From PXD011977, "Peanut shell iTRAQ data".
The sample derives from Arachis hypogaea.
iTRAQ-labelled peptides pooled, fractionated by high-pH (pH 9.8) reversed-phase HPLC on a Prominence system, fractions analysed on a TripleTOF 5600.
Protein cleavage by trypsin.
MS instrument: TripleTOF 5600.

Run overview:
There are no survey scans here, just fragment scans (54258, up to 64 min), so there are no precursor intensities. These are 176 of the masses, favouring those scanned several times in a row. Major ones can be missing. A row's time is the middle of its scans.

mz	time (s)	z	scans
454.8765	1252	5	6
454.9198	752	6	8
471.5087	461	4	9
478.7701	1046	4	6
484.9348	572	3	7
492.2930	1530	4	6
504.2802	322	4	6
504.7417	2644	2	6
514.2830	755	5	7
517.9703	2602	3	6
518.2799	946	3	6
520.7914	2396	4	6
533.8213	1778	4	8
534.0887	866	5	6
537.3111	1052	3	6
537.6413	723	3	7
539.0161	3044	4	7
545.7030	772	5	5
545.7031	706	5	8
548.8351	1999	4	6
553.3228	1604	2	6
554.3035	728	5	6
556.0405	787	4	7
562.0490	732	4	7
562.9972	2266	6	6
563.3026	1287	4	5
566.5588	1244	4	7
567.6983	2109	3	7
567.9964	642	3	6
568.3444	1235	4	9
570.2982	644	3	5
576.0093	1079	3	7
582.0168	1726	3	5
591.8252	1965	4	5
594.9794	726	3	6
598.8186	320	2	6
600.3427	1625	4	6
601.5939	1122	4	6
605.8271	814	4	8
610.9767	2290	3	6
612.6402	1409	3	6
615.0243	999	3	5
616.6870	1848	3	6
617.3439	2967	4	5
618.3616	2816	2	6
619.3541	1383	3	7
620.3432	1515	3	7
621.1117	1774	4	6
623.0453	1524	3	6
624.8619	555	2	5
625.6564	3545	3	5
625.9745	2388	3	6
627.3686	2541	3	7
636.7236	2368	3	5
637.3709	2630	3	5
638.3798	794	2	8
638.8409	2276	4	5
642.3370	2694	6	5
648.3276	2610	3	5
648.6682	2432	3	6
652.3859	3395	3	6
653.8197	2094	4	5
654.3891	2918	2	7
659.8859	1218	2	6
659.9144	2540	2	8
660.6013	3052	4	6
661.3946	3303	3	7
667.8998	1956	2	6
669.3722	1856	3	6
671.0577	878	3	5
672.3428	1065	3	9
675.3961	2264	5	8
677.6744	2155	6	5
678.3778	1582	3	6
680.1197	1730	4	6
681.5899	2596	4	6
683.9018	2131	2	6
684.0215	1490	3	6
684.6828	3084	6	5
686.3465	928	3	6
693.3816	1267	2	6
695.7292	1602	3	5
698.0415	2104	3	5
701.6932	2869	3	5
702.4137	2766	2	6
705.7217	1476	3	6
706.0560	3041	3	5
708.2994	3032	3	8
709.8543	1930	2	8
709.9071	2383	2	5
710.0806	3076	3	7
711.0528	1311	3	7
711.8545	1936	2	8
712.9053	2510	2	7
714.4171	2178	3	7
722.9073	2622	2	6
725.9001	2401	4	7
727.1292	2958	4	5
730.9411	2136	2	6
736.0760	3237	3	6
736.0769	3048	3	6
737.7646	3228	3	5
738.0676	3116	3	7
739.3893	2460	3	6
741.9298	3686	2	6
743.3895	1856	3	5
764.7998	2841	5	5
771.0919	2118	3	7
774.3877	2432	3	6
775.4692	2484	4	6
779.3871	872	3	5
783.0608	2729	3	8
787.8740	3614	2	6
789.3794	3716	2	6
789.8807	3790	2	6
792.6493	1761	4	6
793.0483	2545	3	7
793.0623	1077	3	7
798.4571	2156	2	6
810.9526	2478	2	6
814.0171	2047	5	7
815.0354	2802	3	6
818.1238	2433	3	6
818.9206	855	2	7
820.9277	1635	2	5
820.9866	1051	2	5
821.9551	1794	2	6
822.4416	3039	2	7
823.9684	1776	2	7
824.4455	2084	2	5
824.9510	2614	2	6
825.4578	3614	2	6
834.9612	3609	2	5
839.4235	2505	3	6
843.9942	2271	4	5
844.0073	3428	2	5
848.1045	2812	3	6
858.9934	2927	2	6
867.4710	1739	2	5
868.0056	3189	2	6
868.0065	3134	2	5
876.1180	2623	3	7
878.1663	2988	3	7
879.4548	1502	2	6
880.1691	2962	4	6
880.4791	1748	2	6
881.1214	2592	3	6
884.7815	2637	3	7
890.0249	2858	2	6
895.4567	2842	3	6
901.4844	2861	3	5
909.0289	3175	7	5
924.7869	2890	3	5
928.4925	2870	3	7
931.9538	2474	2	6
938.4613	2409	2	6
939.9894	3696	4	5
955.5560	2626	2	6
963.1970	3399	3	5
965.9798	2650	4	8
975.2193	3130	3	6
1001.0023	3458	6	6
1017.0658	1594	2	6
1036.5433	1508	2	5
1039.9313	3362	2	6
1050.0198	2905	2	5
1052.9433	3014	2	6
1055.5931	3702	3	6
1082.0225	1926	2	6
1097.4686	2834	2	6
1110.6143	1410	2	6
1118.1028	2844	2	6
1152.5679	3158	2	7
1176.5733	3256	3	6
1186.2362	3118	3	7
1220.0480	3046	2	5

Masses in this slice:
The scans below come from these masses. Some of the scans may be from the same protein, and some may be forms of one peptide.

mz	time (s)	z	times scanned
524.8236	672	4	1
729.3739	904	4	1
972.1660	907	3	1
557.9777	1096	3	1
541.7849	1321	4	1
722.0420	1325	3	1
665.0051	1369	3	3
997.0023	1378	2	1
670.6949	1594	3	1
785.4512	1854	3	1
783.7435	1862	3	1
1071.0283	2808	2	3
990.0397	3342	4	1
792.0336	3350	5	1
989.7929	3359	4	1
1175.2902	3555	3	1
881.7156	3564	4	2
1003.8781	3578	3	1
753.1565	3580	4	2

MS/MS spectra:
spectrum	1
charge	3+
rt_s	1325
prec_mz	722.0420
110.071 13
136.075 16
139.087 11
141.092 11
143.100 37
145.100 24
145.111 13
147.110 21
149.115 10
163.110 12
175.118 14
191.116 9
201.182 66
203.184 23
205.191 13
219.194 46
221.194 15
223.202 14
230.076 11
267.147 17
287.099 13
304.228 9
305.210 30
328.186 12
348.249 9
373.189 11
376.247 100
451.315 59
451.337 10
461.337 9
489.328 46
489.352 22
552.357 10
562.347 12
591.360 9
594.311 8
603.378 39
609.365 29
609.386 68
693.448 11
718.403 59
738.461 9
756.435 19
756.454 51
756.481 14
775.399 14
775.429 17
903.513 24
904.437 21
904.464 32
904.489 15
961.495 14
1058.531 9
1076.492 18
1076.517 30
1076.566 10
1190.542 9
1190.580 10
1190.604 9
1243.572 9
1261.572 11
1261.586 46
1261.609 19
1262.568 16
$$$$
Marked peaks: ND internal = 230.076, NDG internal = 287.099, intact tag = 305.210, a1 = 348.249, b1 = 376.247, y1 = 451.315, a2 = 461.337, b2 = 489.328, y2 = 552.357, b3 = 603.378, y3 = 609.386, b4 = 718.403, y4 = 756.454, b5 = 775.429, y5 = 903.513, b6 = 904.464, b7 = 961.495, b8 = 1076.517, b9 = 1190.542, b10-H2O = 1243.572, b10 = 1261.586
Peptide candidates:
* [iTRAQ8plex]-ALNDGEGDNAFFGTK[iTRAQ8plex]: confident, 99%
Protein: aminocyclopropanecarboxylate oxidase (Ahy_A07g033775, A0A445CAG0)

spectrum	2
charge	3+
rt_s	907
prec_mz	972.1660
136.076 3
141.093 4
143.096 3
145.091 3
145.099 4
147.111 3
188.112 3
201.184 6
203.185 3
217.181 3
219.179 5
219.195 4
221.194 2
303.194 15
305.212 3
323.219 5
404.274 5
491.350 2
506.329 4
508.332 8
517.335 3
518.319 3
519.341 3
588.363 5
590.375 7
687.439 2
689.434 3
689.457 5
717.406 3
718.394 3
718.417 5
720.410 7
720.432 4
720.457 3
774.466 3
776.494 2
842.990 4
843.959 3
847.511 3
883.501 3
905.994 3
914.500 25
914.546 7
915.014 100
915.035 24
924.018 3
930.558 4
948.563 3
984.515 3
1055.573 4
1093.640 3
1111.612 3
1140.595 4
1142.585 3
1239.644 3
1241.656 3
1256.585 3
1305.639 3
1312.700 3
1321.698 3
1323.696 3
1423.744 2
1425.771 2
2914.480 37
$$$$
Marked peaks: imm(Y) = 136.076, intact tag = 305.212, b1 = 404.274, b2 = 518.319, b4 = 717.406, parent = 2914.480
Peptide candidates:
* [iTRAQ8plex]-VNAQAGAYEYSVEYDQTNK[iTRAQ8plex]R: tentative, 60%
* another sequence or form: tentative, 40%
Protein: MPN domain-containing protein (Ahy_B08g089640, A0A444XYF5), if the peptide is right

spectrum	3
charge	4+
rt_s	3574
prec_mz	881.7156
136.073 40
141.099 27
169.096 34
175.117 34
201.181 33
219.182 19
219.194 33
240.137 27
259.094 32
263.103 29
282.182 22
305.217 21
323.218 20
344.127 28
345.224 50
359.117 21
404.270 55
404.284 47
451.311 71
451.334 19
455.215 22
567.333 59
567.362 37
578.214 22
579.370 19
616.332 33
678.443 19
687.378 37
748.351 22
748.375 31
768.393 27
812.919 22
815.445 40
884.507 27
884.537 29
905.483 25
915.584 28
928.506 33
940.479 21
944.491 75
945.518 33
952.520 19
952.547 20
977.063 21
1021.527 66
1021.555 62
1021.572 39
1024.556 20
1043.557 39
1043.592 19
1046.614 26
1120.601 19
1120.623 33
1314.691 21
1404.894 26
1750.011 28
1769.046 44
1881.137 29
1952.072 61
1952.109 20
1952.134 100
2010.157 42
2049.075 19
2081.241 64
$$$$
Marked peaks: imm(Y) = 136.073, y1 = 175.117, y3 = 345.224, b1 = 404.284, y6 = 616.332, y7 = 687.378, y8 = 815.445, y9 = 928.506, b6 = 1021.555, b7 = 1120.623
Peptide candidates:
* [iTRAQ8plex]-VYPELDVVGGNVVTMYQAENLIQAGVDGLR: fairly confident, 90%
Protein: Inosine-5'-monophosphate dehydrogenase (Ahy_A02g006598, A0A445EAD2)

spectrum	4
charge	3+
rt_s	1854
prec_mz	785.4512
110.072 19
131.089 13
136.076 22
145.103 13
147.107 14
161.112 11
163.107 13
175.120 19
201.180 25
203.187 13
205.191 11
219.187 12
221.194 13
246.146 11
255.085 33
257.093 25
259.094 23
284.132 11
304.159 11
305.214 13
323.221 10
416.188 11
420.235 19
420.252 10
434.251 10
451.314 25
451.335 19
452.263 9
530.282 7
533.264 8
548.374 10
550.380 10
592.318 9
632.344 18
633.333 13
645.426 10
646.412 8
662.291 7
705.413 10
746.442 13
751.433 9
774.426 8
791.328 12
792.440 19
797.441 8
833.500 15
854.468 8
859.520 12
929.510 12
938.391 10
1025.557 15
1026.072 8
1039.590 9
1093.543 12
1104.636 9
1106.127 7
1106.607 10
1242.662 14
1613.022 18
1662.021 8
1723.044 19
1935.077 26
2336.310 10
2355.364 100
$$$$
Marked peaks: y1 = 175.120, intact tag = 305.214, b1 = 420.235, y5 = 533.264, y6 = 632.344, b4 = 746.442, b5 = 859.520, y12 = 1242.662, y18 = 1935.077
Peptide candidates:
* [iTRAQ8plex]-DVNLLPRPLTAIDVSSSPR: fairly confident, 90%
Protein: Uncharacterized protein (Ahy_B01g055968, A0A445AXL1)

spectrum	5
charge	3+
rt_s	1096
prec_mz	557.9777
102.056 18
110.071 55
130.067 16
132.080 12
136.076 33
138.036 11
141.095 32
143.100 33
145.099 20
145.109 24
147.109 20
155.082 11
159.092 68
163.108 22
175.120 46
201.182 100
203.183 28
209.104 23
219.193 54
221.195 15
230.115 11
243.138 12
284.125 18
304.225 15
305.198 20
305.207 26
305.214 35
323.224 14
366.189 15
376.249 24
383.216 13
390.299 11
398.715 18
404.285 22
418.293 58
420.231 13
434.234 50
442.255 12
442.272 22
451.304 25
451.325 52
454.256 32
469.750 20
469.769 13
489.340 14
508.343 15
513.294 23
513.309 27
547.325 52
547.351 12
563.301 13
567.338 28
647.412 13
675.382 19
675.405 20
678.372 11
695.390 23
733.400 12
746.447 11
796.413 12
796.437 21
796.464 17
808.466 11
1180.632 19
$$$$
Marked peaks: imm(E) = 102.056, imm(H) = 110.071, y1 = 175.120, intact tag = 305.214, y3-NH3 = 366.189, y3 = 383.216, a1 = 390.299, b1 = 418.293, y4 = 454.256, y5 = 567.338, a3 = 647.412, b3 = 675.405, y6-NH3 = 678.372, y6 = 695.390, b4 = 746.447, y7 = 796.437
Peptide candidates:
* [iTRAQ8plex]-LEQAETQLAHAR as its M+1 isotope: confident, 99%
Protein: MPN domain-containing protein (Ahy_B08g089640, A0A444XYF5)

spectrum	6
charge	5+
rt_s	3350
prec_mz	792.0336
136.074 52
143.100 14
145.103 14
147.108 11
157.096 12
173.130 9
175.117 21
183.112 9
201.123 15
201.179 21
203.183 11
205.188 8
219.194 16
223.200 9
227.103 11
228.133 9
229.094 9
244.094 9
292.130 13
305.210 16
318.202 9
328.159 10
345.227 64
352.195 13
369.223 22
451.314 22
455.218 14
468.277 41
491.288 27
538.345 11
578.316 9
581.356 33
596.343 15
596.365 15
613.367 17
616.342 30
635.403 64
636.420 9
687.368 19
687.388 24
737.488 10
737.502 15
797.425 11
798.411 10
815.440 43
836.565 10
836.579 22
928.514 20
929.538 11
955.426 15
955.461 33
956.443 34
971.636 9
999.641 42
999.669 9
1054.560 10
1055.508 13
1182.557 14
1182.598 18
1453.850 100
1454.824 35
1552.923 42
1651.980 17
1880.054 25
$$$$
Against scan 3, the neutral mass is about 432.30 Da heavier. The peaks in common include that scan's y1, y3, y6, y7, y8 and y9. Moved by the same mass: that scan's b1 to 836.579 (b2 here), b6 to 1453.850 (b7 here), b7 to 1552.923 (b8 here).
Marked peaks: imm(Y) = 136.074, VG internal = 157.096, VT-CO internal = 173.130, y1 = 175.117, VT-H2O internal = 183.112, VT internal = 201.123, PE internal = 227.103, NL internal = 228.133, GGN internal = 229.094, EN internal = 244.094, YQ internal = 292.130, intact tag = 305.210, VGGN internal = 328.159, y3 = 345.227, y11^2+ = 578.316, b5^2+ = 613.367, y6 = 616.342, y7 = 687.388, b1 = 737.502, y8-H2O = 797.425, y8-NH3 = 798.411, y8 = 815.440, b2 = 836.579, y9 = 928.514, a3 = 971.636, b3 = 999.641, b7 = 1453.850, b8 = 1552.923, b9 = 1651.980, b12 = 1880.054
Peptide candidates:
* [iTRAQ8plex]-K[iTRAQ8plex]VYPELDVVGGNVVTMYQAENLIQAGVDGLR: confident, 99%
Protein: Inosine-5'-monophosphate dehydrogenase (Ahy_A02g006598, A0A445EAD2)

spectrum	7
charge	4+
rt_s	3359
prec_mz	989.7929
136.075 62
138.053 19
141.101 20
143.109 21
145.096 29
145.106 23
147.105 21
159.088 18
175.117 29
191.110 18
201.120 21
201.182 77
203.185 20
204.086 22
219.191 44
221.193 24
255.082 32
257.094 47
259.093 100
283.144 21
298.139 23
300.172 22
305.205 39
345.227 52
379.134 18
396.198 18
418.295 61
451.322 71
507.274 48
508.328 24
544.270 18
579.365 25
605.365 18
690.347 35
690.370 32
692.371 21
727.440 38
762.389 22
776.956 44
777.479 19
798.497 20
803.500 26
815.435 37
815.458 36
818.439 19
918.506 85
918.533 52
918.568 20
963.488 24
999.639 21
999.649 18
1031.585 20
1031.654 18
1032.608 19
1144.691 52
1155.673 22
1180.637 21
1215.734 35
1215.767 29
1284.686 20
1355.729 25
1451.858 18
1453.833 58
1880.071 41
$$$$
Same neutral mass as scan 6, in a different charge state and at about the same time. The peaks in common include that scan's b3, b7, b12, y1, y3 and y8.
Marked peaks: imm(Y) = 136.075, y1 = 175.117, y3 = 345.227, b7^2+ = 727.440, b8^2+ = 776.956, y8 = 815.435, b3 = 999.649, b16^2+ = 1155.673, y12 = 1284.686, y13 = 1355.729, b7 = 1453.833, b12 = 1880.071
Peptide candidates:
* [iTRAQ8plex]-K[iTRAQ8plex]VYPELDVVGGNVVTMYQAENLIQAGVDGLR: fairly confident, 90%
Protein: Inosine-5'-monophosphate dehydrogenase (Ahy_A02g006598, A0A445EAD2)

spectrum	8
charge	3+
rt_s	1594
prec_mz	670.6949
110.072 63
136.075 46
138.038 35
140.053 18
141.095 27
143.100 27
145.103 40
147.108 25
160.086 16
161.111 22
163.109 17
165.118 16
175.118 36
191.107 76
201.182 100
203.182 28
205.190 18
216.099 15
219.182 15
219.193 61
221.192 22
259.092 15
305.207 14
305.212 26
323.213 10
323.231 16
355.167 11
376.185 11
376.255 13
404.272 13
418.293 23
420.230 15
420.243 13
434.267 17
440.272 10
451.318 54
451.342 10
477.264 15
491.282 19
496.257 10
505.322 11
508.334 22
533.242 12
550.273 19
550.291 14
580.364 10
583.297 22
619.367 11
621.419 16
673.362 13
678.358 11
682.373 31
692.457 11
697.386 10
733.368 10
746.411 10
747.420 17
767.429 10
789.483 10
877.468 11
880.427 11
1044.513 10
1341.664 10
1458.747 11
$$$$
Marked peaks: y1 = 175.118, intact tag = 305.212, b1 = 418.293, b4 = 747.420
Peptide candidates:
* [iTRAQ8plex]-IEEAGGFIIWAGTWR: tentative, 60%
* another sequence or form: tentative, 40%
Protein: protein-serine/threonine phosphatase (Ahy_B09g099545, A0A444XU20), if the peptide is right

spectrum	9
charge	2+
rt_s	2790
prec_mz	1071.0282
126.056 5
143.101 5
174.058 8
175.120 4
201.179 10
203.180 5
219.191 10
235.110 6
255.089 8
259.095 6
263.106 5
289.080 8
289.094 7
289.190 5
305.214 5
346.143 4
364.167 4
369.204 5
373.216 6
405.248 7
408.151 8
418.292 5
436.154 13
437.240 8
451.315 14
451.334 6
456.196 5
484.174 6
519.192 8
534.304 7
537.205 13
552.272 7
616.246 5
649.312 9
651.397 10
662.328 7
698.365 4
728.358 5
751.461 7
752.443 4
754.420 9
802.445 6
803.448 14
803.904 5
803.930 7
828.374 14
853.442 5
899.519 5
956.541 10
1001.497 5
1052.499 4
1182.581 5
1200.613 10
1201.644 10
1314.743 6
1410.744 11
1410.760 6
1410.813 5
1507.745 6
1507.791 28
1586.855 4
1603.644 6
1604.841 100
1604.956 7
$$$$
Marked peaks: b1 = 174.058, b2 = 289.080, intact tag = 305.214, PPPI internal = 405.248, a3 = 408.151, b3 = 436.154, PPIE internal = 437.240, y1 = 451.315, b4-H2O = 519.192, b4 = 537.205, b5-H2O = 616.246, y3 = 651.397, y4 = 752.443, b7 = 828.374, y13^2+ = 853.442, y5 = 899.519, y6 = 956.541, y8-H2O = 1182.581, y8 = 1200.613, y10 = 1410.744, y11 = 1507.791, y12-H2O = 1586.855, y12 = 1604.841
Peptide candidates:
* [Acetyl]-MDFTPPPIEDGFTAEK[iTRAQ8plex]: confident, 99%
Protein: Inosine-5'-monophosphate dehydrogenase (Ahy_A02g006598, A0A445EAD2)

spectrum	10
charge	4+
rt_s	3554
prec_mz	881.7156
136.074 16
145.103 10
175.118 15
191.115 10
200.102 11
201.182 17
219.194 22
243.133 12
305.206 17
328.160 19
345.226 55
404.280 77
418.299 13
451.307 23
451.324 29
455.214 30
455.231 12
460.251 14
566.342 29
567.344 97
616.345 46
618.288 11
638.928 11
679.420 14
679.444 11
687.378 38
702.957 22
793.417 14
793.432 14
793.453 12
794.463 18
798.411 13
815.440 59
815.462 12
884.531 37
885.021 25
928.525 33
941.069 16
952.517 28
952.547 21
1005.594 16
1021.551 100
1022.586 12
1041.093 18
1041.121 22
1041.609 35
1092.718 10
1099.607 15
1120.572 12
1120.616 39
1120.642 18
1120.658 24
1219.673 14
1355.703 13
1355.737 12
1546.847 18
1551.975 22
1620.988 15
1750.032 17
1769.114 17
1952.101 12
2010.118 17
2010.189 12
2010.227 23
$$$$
The same precursor as scan 3 and at about the same time. Shared peaks include that scan's b6, b7, y1, y3, y6, y7, y8 and y9.
Marked peaks: imm(Y) = 136.074, y1 = 175.118, QA internal = 200.102, EL internal = 243.133, VGGN internal = 328.160, y3 = 345.226, b1 = 404.280, PELD internal = 455.214, y4 = 460.251, b2 = 567.344, y6 = 616.345, y7 = 687.378, b4 = 793.432, y8-NH3 = 798.411, y8 = 815.440, y9 = 928.525, b6 = 1021.551, y10 = 1041.609, b7 = 1120.616, b8 = 1219.673, y13 = 1355.737, b12 = 1546.847
Peptide candidates:
* [iTRAQ8plex]-VYPELDVVGGNVVTMYQAENLIQAGVDGLR: confident, 99%
Protein: Inosine-5'-monophosphate dehydrogenase (Ahy_A02g006598, A0A445EAD2)

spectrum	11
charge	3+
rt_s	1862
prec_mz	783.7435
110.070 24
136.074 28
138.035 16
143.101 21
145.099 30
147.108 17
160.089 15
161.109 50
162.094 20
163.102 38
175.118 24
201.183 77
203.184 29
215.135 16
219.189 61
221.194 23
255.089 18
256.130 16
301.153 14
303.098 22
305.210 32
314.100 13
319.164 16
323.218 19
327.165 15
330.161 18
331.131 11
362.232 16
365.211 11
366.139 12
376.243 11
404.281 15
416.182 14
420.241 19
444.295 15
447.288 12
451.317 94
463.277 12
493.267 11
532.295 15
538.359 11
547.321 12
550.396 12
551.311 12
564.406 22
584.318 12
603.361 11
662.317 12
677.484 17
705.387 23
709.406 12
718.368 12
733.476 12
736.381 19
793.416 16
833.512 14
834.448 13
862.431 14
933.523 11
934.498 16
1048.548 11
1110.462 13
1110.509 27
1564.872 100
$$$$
Marked peaks: intact tag = 305.210, b1 = 362.232, y5^2+ = 447.288, y1 = 451.317, b2 = 463.277, b3-H2O = 532.295, y2 = 564.406, y3 = 677.484, b4 = 736.381, b5 = 793.416, b6-H2O = 862.431
Peptide candidates:
* [iTRAQ8plex]-GTSWGSNDVMDSELLK[iTRAQ8plex] as its M+2 isotope: tentative, 60%
* [iTRAQ8plex]-GTSWGSN[Deamidated]DVMDSELLK[iTRAQ8plex] as its M+1 isotope: tentative, 40%
Protein: NADP-dependent oxidoreductase domain-containing protein (Ahy_B07g088907, A0A444YFV7)

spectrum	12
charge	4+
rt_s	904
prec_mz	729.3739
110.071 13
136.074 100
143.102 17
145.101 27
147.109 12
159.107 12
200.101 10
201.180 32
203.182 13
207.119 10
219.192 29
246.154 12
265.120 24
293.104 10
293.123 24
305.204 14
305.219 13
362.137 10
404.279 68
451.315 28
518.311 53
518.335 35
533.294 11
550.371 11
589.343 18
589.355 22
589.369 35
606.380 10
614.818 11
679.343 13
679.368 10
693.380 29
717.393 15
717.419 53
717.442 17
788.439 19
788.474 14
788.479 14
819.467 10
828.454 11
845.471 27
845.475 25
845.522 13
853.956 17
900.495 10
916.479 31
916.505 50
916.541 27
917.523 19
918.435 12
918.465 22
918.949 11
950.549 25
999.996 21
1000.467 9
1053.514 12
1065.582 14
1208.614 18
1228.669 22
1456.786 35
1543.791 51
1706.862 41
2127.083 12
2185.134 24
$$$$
Marked peaks: imm(Y) = 136.074, AQ internal = 200.101, b1 = 404.279, b2 = 518.311, y6^2+ = 533.294, b3 = 589.355, y7^2+ = 614.818, y8^2+ = 679.343, b4 = 717.419, b5 = 788.439, b6-NH3 = 828.454, b6 = 845.475, b7 = 916.505, y12^2+ = 918.465, y5 = 950.549, y13^2+ = 999.996, y6 = 1065.582, b9 = 1208.614, y7 = 1228.669, y9 = 1456.786, y10 = 1543.791, y11 = 1706.862
Peptide candidates:
* [iTRAQ8plex]-VNAQAGAYEYSVEYDQTNK[iTRAQ8plex]R: confident, 99%
Protein: MPN domain-containing protein (Ahy_B08g089640, A0A444XYF5)

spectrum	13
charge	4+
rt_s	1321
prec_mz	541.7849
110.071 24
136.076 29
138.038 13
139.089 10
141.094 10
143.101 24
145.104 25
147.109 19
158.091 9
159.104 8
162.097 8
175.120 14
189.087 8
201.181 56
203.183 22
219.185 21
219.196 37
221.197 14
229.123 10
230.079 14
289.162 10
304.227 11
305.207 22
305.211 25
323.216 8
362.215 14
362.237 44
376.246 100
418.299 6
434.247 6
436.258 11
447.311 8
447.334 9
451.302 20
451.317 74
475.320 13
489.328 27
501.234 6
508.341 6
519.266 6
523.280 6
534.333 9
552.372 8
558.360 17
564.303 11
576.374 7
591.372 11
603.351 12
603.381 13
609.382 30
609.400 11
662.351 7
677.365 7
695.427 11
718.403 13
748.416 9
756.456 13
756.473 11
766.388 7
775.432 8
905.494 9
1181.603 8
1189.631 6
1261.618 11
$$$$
The same neutral mass as scan 1, at another charge and at about the same time. Shared peaks include scan 1's b1, b2, b3, b4, b5, y1, y3 and y4.
Marked peaks: intact tag = 305.211, b1 = 376.246, y1 = 451.317, b2 = 489.328, y2 = 552.372, y3-H2O = 591.372, b3 = 603.381, y3 = 609.382, b4 = 718.403, y4 = 756.456, b5 = 775.432, b10 = 1261.618
Peptide candidates:
* [iTRAQ8plex]-ALNDGEGDNAFFGTK[iTRAQ8plex]: confident, 99%
Protein: aminocyclopropanecarboxylate oxidase (Ahy_A07g033775, A0A445CAG0)

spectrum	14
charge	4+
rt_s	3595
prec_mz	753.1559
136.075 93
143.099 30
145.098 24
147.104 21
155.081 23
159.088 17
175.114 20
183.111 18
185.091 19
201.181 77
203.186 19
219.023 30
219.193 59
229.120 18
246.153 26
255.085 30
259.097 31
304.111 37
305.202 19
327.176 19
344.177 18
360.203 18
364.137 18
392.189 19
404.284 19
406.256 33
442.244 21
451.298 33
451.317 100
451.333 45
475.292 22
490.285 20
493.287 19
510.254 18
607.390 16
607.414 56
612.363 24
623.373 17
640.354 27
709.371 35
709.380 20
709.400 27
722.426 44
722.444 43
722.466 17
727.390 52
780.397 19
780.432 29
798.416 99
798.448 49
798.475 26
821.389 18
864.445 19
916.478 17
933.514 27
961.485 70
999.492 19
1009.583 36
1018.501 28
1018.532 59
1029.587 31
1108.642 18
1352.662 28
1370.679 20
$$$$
Marked peaks: imm(Y) = 136.075, TEI internal = 344.177, b1 = 406.256, y1 = 451.317, b2 = 493.287, y3 = 607.414, a3 = 612.363, b3 = 640.354, b4-H2O = 709.380, y4 = 722.426, b4 = 727.390, b5-H2O = 780.432, b5 = 798.416, b6 = 961.485, y7 = 1009.583, b7 = 1018.501, y8 = 1108.642, b11-H2O = 1370.679
Peptide candidates:
* [iTRAQ8plex]-TSFSAYGPATTAVTEIVGMVDGVK[iTRAQ8plex]: confident, 99%
Protein: AIG1-type G domain-containing protein (Ahy_B03g063372, A0A444ZX02)

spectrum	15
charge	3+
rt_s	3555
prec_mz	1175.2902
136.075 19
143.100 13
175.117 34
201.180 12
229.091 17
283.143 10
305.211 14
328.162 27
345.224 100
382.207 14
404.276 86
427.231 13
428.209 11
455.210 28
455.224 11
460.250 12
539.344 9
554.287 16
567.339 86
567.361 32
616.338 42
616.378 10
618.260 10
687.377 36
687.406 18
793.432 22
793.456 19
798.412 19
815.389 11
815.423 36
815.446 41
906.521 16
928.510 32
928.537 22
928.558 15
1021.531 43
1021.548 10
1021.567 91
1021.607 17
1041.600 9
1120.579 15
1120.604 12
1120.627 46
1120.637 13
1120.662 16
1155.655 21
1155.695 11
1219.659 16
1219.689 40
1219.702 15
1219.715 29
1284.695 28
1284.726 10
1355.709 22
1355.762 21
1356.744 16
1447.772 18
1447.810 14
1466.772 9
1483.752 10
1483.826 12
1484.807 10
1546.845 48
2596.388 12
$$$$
The same neutral mass as scan 3, in a different charge state and at about the same time. Recurring here: that scan's b6, b7, y1, y3, y6, y7, y8 and y9.
Marked peaks: imm(Y) = 136.075, y1 = 175.117, GGN internal = 229.091, intact tag = 305.211, VGGN internal = 328.162, y3 = 345.224, b1 = 404.276, PELD internal = 455.210, y4 = 460.250, a2 = 539.344, b2 = 567.339, y6 = 616.338, y7 = 687.377, b4 = 793.432, y8-NH3 = 798.412, y15-NH3^2+ = 815.423, y8 = 815.446, b5 = 906.521, y9 = 928.510, b6 = 1021.548, y10 = 1041.600, b7 = 1120.627, y11 = 1155.655, b8 = 1219.689, y12 = 1284.695, y13 = 1355.709, b11 = 1447.772, y14-NH3 = 1466.772, b12 = 1546.845
Peptide candidates:
* [iTRAQ8plex]-VYPELDVVGGNVVTMYQAENLIQAGVDGLR: confident, 99%
Protein: Inosine-5'-monophosphate dehydrogenase (Ahy_A02g006598, A0A445EAD2)

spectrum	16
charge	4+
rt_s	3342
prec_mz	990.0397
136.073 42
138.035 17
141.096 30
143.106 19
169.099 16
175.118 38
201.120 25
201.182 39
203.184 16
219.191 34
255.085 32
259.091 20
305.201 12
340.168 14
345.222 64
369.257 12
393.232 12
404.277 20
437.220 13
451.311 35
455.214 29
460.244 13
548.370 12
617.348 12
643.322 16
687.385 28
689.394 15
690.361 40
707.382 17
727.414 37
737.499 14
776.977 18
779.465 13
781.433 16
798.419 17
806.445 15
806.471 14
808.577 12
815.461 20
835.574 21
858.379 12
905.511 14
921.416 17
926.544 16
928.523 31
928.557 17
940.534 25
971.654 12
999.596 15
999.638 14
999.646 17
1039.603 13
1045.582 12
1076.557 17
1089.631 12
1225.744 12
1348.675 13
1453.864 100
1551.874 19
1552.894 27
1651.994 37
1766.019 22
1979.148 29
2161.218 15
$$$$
Marked peaks: imm(Y) = 136.073, y1 = 175.118, y3 = 345.222, b1^2+ = 369.257, PELD internal = 455.214, y4 = 460.244, y7 = 687.385, b7^2+ = 727.414, b1 = 737.499, b8^2+ = 776.977, y8-NH3 = 798.419, a2 = 808.577, y9 = 928.523, b12^2+ = 940.534, a3 = 971.654, b3 = 999.646, b14^2+ = 1039.603, b5 = 1225.744, b7 = 1453.864, b8 = 1552.894, b9 = 1651.994, b11 = 1766.019, b13 = 1979.148, b15-H2O = 2161.218
Peptide candidates:
* [iTRAQ8plex]-K[iTRAQ8plex]VYPELDVVGGNVVTMYQAENLIQAGVDGLR as its M+1 isotope: fairly confident, 85%
* [iTRAQ8plex]-K[iTRAQ8plex]VYPELDVVGGNVVTMYQAEN[Deamidated]LIQAGVDGLR: doubtful, 10%
Protein: Inosine-5'-monophosphate dehydrogenase (Ahy_A02g006598, A0A445EAD2)

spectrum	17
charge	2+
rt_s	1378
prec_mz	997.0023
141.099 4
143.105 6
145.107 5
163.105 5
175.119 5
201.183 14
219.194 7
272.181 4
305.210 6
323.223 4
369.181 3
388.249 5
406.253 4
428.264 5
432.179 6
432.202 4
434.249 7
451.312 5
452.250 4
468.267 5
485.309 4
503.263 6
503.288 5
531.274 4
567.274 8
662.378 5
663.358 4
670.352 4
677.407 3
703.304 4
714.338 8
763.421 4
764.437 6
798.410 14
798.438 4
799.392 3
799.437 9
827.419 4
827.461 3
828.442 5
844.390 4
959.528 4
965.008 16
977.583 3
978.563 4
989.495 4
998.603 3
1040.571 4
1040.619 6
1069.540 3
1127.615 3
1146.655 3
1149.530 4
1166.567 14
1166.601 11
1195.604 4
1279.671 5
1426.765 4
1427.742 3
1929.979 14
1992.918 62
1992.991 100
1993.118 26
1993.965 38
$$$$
Marked peaks: y1 = 175.119, intact tag = 305.210, y4 = 428.264, b1 = 452.250, b2 = 567.274, b3 = 714.338, y8 = 798.410, a4 = 799.437, b4 = 827.419, parent-CH4SO^2+ = 965.008, y11 = 1069.540, y12 = 1166.567, b8 = 1195.604, y13 = 1279.671, parent = 1992.991
Peptide candidates:
* [iTRAQ8plex]-M[Oxidation]DFIPGVDGPSEGVPR: fairly confident, 90%
Protein: UDP-glucuronate decarboxylase (Ahy_A03g016988, A0A445E4X9)

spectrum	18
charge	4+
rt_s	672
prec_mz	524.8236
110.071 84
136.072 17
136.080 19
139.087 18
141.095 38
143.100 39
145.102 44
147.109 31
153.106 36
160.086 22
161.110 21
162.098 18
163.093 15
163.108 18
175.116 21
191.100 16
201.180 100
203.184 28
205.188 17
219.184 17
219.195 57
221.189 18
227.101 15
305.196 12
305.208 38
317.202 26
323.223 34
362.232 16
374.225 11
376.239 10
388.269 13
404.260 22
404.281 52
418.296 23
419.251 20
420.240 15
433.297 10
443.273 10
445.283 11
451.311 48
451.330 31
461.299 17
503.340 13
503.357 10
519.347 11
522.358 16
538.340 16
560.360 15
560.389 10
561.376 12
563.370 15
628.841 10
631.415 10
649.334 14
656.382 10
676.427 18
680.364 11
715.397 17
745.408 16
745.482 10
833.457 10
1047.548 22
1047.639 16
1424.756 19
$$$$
Marked peaks: b1 = 404.281, y1 = 451.311, b2 = 503.357, b3 = 560.360, y4^2+ = 563.370, b4 = 631.415, y6^2+ = 676.427
Peptide candidates:
* [iTRAQ8plex]-VVGANPEEIK[iTRAQ8plex]K[iTRAQ8plex]: fairly confident, 90%
Protein: Thioredoxin domain-containing protein (Ahy_A10g050952, A0A445BAY6)

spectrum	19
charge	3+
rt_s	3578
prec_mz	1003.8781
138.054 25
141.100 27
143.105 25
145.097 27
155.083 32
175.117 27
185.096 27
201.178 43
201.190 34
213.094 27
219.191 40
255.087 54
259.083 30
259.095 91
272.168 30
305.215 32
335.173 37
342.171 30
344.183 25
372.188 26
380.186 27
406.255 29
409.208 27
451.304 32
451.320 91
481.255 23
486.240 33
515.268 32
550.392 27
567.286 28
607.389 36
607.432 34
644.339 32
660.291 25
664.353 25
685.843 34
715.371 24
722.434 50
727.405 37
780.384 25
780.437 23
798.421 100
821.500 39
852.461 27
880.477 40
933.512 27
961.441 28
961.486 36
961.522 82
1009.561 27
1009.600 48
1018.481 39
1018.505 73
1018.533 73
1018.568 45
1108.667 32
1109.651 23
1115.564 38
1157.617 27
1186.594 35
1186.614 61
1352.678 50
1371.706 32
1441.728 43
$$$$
The same neutral mass as scan 14, at another charge and at about the same time. Shared peaks include scan 14's b1, b4, b5, b6, b7, y1, y4 and y7.
Marked peaks: TEI internal = 344.183, b1 = 406.255, y1 = 451.320, y2 = 550.392, y4 = 722.434, b4 = 727.405, b5 = 798.421, y5 = 821.500, b6 = 961.486, y7 = 1009.561, b7 = 1018.505, b8 = 1115.564, b9 = 1186.614, b12-H2O = 1441.728
Peptide candidates:
* [iTRAQ8plex]-TSFSAYGPATTAVTEIVGMVDGVK[iTRAQ8plex]: confident, 99%
Protein: AIG1-type G domain-containing protein (Ahy_B03g063372, A0A444ZX02)

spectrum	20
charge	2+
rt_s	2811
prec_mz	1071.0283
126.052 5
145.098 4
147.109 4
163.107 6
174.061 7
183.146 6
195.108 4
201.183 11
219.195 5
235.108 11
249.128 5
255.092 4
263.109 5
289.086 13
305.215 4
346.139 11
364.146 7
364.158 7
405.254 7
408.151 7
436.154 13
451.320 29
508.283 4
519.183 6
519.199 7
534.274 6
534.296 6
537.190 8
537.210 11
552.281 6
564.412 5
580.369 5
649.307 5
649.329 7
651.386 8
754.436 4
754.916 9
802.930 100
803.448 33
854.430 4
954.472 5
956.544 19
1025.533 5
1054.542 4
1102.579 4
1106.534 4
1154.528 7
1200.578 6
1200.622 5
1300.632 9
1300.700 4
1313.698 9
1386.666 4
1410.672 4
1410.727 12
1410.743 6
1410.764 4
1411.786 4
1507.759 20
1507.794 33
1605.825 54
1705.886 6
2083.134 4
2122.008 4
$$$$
The same precursor as scan 9 and at about the same time. Shared peaks include that scan's b3, b4, y1, y3, y6, y8, y10 and y11.
Marked peaks: b1 = 174.061, b2 = 289.086, intact tag = 305.215, PPPI internal = 405.254, a3 = 408.151, b3 = 436.154, y1 = 451.320, b4-H2O = 519.183, PPPIE internal = 534.296, b4 = 537.210, y2 = 580.369, y3 = 651.386, y12^2+ = 802.930, y6 = 956.544, y7-NH3 = 1054.542, y8 = 1200.622, y9 = 1313.698, y10 = 1410.743, y11 = 1507.794, y13 = 1705.886
Peptide candidates:
* [Acetyl]-MDFTPPPIEDGFTAEK[iTRAQ8plex]: confident, 99%
Protein: Inosine-5'-monophosphate dehydrogenase (Ahy_A02g006598, A0A445EAD2)

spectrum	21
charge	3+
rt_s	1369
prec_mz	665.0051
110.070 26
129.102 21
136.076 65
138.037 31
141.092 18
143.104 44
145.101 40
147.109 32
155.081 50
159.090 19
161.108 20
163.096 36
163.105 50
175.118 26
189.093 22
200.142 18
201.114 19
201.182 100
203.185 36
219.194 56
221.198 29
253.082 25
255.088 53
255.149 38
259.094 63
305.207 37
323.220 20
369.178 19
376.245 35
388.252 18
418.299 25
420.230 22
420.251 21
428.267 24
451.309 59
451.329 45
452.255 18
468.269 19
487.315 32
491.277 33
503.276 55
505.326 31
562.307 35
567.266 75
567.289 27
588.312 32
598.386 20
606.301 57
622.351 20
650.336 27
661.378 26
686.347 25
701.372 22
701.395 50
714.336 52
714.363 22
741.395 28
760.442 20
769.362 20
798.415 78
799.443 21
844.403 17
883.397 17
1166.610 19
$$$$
Same neutral mass as scan 17, in a different charge state and at about the same time. Recurring here: scan 17's b1, b2, b3, y1, y4 and y8.
Marked peaks: y1 = 175.118, y2-NH3 = 255.149, y4 = 428.267, b1 = 452.255, b2-CH4SO = 503.276, b2 = 567.266, a3 = 686.347, b3 = 714.336, y7 = 741.395, y8 = 798.415
Peptide candidates:
* [iTRAQ8plex]-M[Oxidation]DFIPGVDGPSEGVPR: fairly confident, 90%
Protein: UDP-glucuronate decarboxylase (Ahy_A03g016988, A0A445E4X9)

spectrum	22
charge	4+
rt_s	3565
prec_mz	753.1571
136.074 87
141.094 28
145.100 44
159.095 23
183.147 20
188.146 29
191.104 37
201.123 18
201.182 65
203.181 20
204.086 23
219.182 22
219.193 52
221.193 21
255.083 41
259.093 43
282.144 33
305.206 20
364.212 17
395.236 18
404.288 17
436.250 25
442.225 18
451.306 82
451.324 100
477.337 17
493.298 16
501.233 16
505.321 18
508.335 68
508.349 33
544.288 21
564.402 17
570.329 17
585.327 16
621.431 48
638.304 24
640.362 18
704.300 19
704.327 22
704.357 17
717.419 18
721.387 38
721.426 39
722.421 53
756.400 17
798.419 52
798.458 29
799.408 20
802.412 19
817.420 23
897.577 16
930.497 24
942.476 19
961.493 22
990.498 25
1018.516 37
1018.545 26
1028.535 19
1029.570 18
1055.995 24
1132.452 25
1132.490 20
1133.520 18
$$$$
The same precursor as scan 14. Recurring here: that scan's b2, b3, b5, b6, b7, y1 and y4.
Marked peaks: imm(Y) = 136.074, y1 = 451.324, b2 = 493.298, b3 = 640.362, y4 = 722.421, b5 = 798.419, b6 = 961.493, b7 = 1018.516
Peptide candidates:
* [iTRAQ8plex]-TSFSAYGPATTAVTEIVGMVDGVK[iTRAQ8plex]: fairly confident, 90%
Protein: AIG1-type G domain-containing protein (Ahy_B03g063372, A0A444ZX02)

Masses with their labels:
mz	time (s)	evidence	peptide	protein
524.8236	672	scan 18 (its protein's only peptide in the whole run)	[iTRAQ8plex]-VVGANPEEIK[iTRAQ8plex]K[iTRAQ8plex]	Thioredoxin domain-containing protein (A0A445BAY6) (rests on one peptide)
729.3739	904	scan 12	[iTRAQ8plex]-VNAQAGAYEYSVEYDQTNK[iTRAQ8plex]R	MPN domain-containing protein (A0A444XYF5)
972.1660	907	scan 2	[iTRAQ8plex]-VNAQAGAYEYSVEYDQTNK[iTRAQ8plex]R (uncertain)	MPN domain-containing protein (A0A444XYF5), if the peptide is right
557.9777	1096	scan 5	[iTRAQ8plex]-LEQAETQLAHAR as its M+1 isotope	MPN domain-containing protein (A0A444XYF5)
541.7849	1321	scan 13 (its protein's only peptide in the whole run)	[iTRAQ8plex]-ALNDGEGDNAFFGTK[iTRAQ8plex]	aminocyclopropanecarboxylate oxidase (A0A445CAG0) (rests on one peptide)
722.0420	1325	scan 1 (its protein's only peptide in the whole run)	[iTRAQ8plex]-ALNDGEGDNAFFGTK[iTRAQ8plex]	aminocyclopropanecarboxylate oxidase (A0A445CAG0) (rests on one peptide)
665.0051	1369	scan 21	[iTRAQ8plex]-M[Oxidation]DFIPGVDGPSEGVPR	UDP-glucuronate decarboxylase (A0A445E4X9)
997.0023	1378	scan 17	[iTRAQ8plex]-M[Oxidation]DFIPGVDGPSEGVPR	UDP-glucuronate decarboxylase (A0A445E4X9)
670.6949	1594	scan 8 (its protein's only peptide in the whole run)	[iTRAQ8plex]-IEEAGGFIIWAGTWR (uncertain)	protein-serine/threonine phosphatase (A0A444XU20), if the peptide is right (rests on one peptide)
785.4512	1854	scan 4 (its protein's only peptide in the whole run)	[iTRAQ8plex]-DVNLLPRPLTAIDVSSSPR	Uncharacterized protein (A0A445AXL1) (rests on one peptide)
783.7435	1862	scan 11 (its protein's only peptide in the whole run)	[iTRAQ8plex]-GTSWGSNDVMDSELLK[iTRAQ8plex] as its M+2 isotope (uncertain)	NADP-dependent oxidoreductase domain-containing protein (A0A444YFV7) (rests on one peptide)
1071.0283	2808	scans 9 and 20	[Acetyl]-MDFTPPPIEDGFTAEK[iTRAQ8plex]	Inosine-5'-monophosphate dehydrogenase (A0A445EAD2)
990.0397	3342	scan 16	[iTRAQ8plex]-K[iTRAQ8plex]VYPELDVVGGNVVTMYQAENLIQAGVDGLR as its M+1 isotope	Inosine-5'-monophosphate dehydrogenase (A0A445EAD2)
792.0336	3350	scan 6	[iTRAQ8plex]-K[iTRAQ8plex]VYPELDVVGGNVVTMYQAENLIQAGVDGLR	Inosine-5'-monophosphate dehydrogenase (A0A445EAD2)
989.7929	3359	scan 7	[iTRAQ8plex]-K[iTRAQ8plex]VYPELDVVGGNVVTMYQAENLIQAGVDGLR	Inosine-5'-monophosphate dehydrogenase (A0A445EAD2)
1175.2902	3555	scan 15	[iTRAQ8plex]-VYPELDVVGGNVVTMYQAENLIQAGVDGLR	Inosine-5'-monophosphate dehydrogenase (A0A445EAD2)
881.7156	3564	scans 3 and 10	[iTRAQ8plex]-VYPELDVVGGNVVTMYQAENLIQAGVDGLR	Inosine-5'-monophosphate dehydrogenase (A0A445EAD2)
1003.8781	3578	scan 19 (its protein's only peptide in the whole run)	[iTRAQ8plex]-TSFSAYGPATTAVTEIVGMVDGVK[iTRAQ8plex]	AIG1-type G domain-containing protein (A0A444ZX02) (rests on one peptide)
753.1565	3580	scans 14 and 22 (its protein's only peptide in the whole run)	[iTRAQ8plex]-TSFSAYGPATTAVTEIVGMVDGVK[iTRAQ8plex]	AIG1-type G domain-containing protein (A0A444ZX02) (rests on one peptide)

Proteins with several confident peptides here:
- Scans 3, 6, 7, 9, 10, 15, 16 and 20: 3 peptides of Inosine-5'-monophosphate dehydrogenase (Ahy_A02g006598, A0A445EAD2). These scans cover residues 1-16 and 283-313 of its 600 residues.
- Scans 5 and 12: 2 peptides of MPN domain-containing protein (Ahy_B08g089640, A0A444XYF5). These scans cover residues 120-139 and 286-297 of its 373 residues. Scan 2 may belong here too.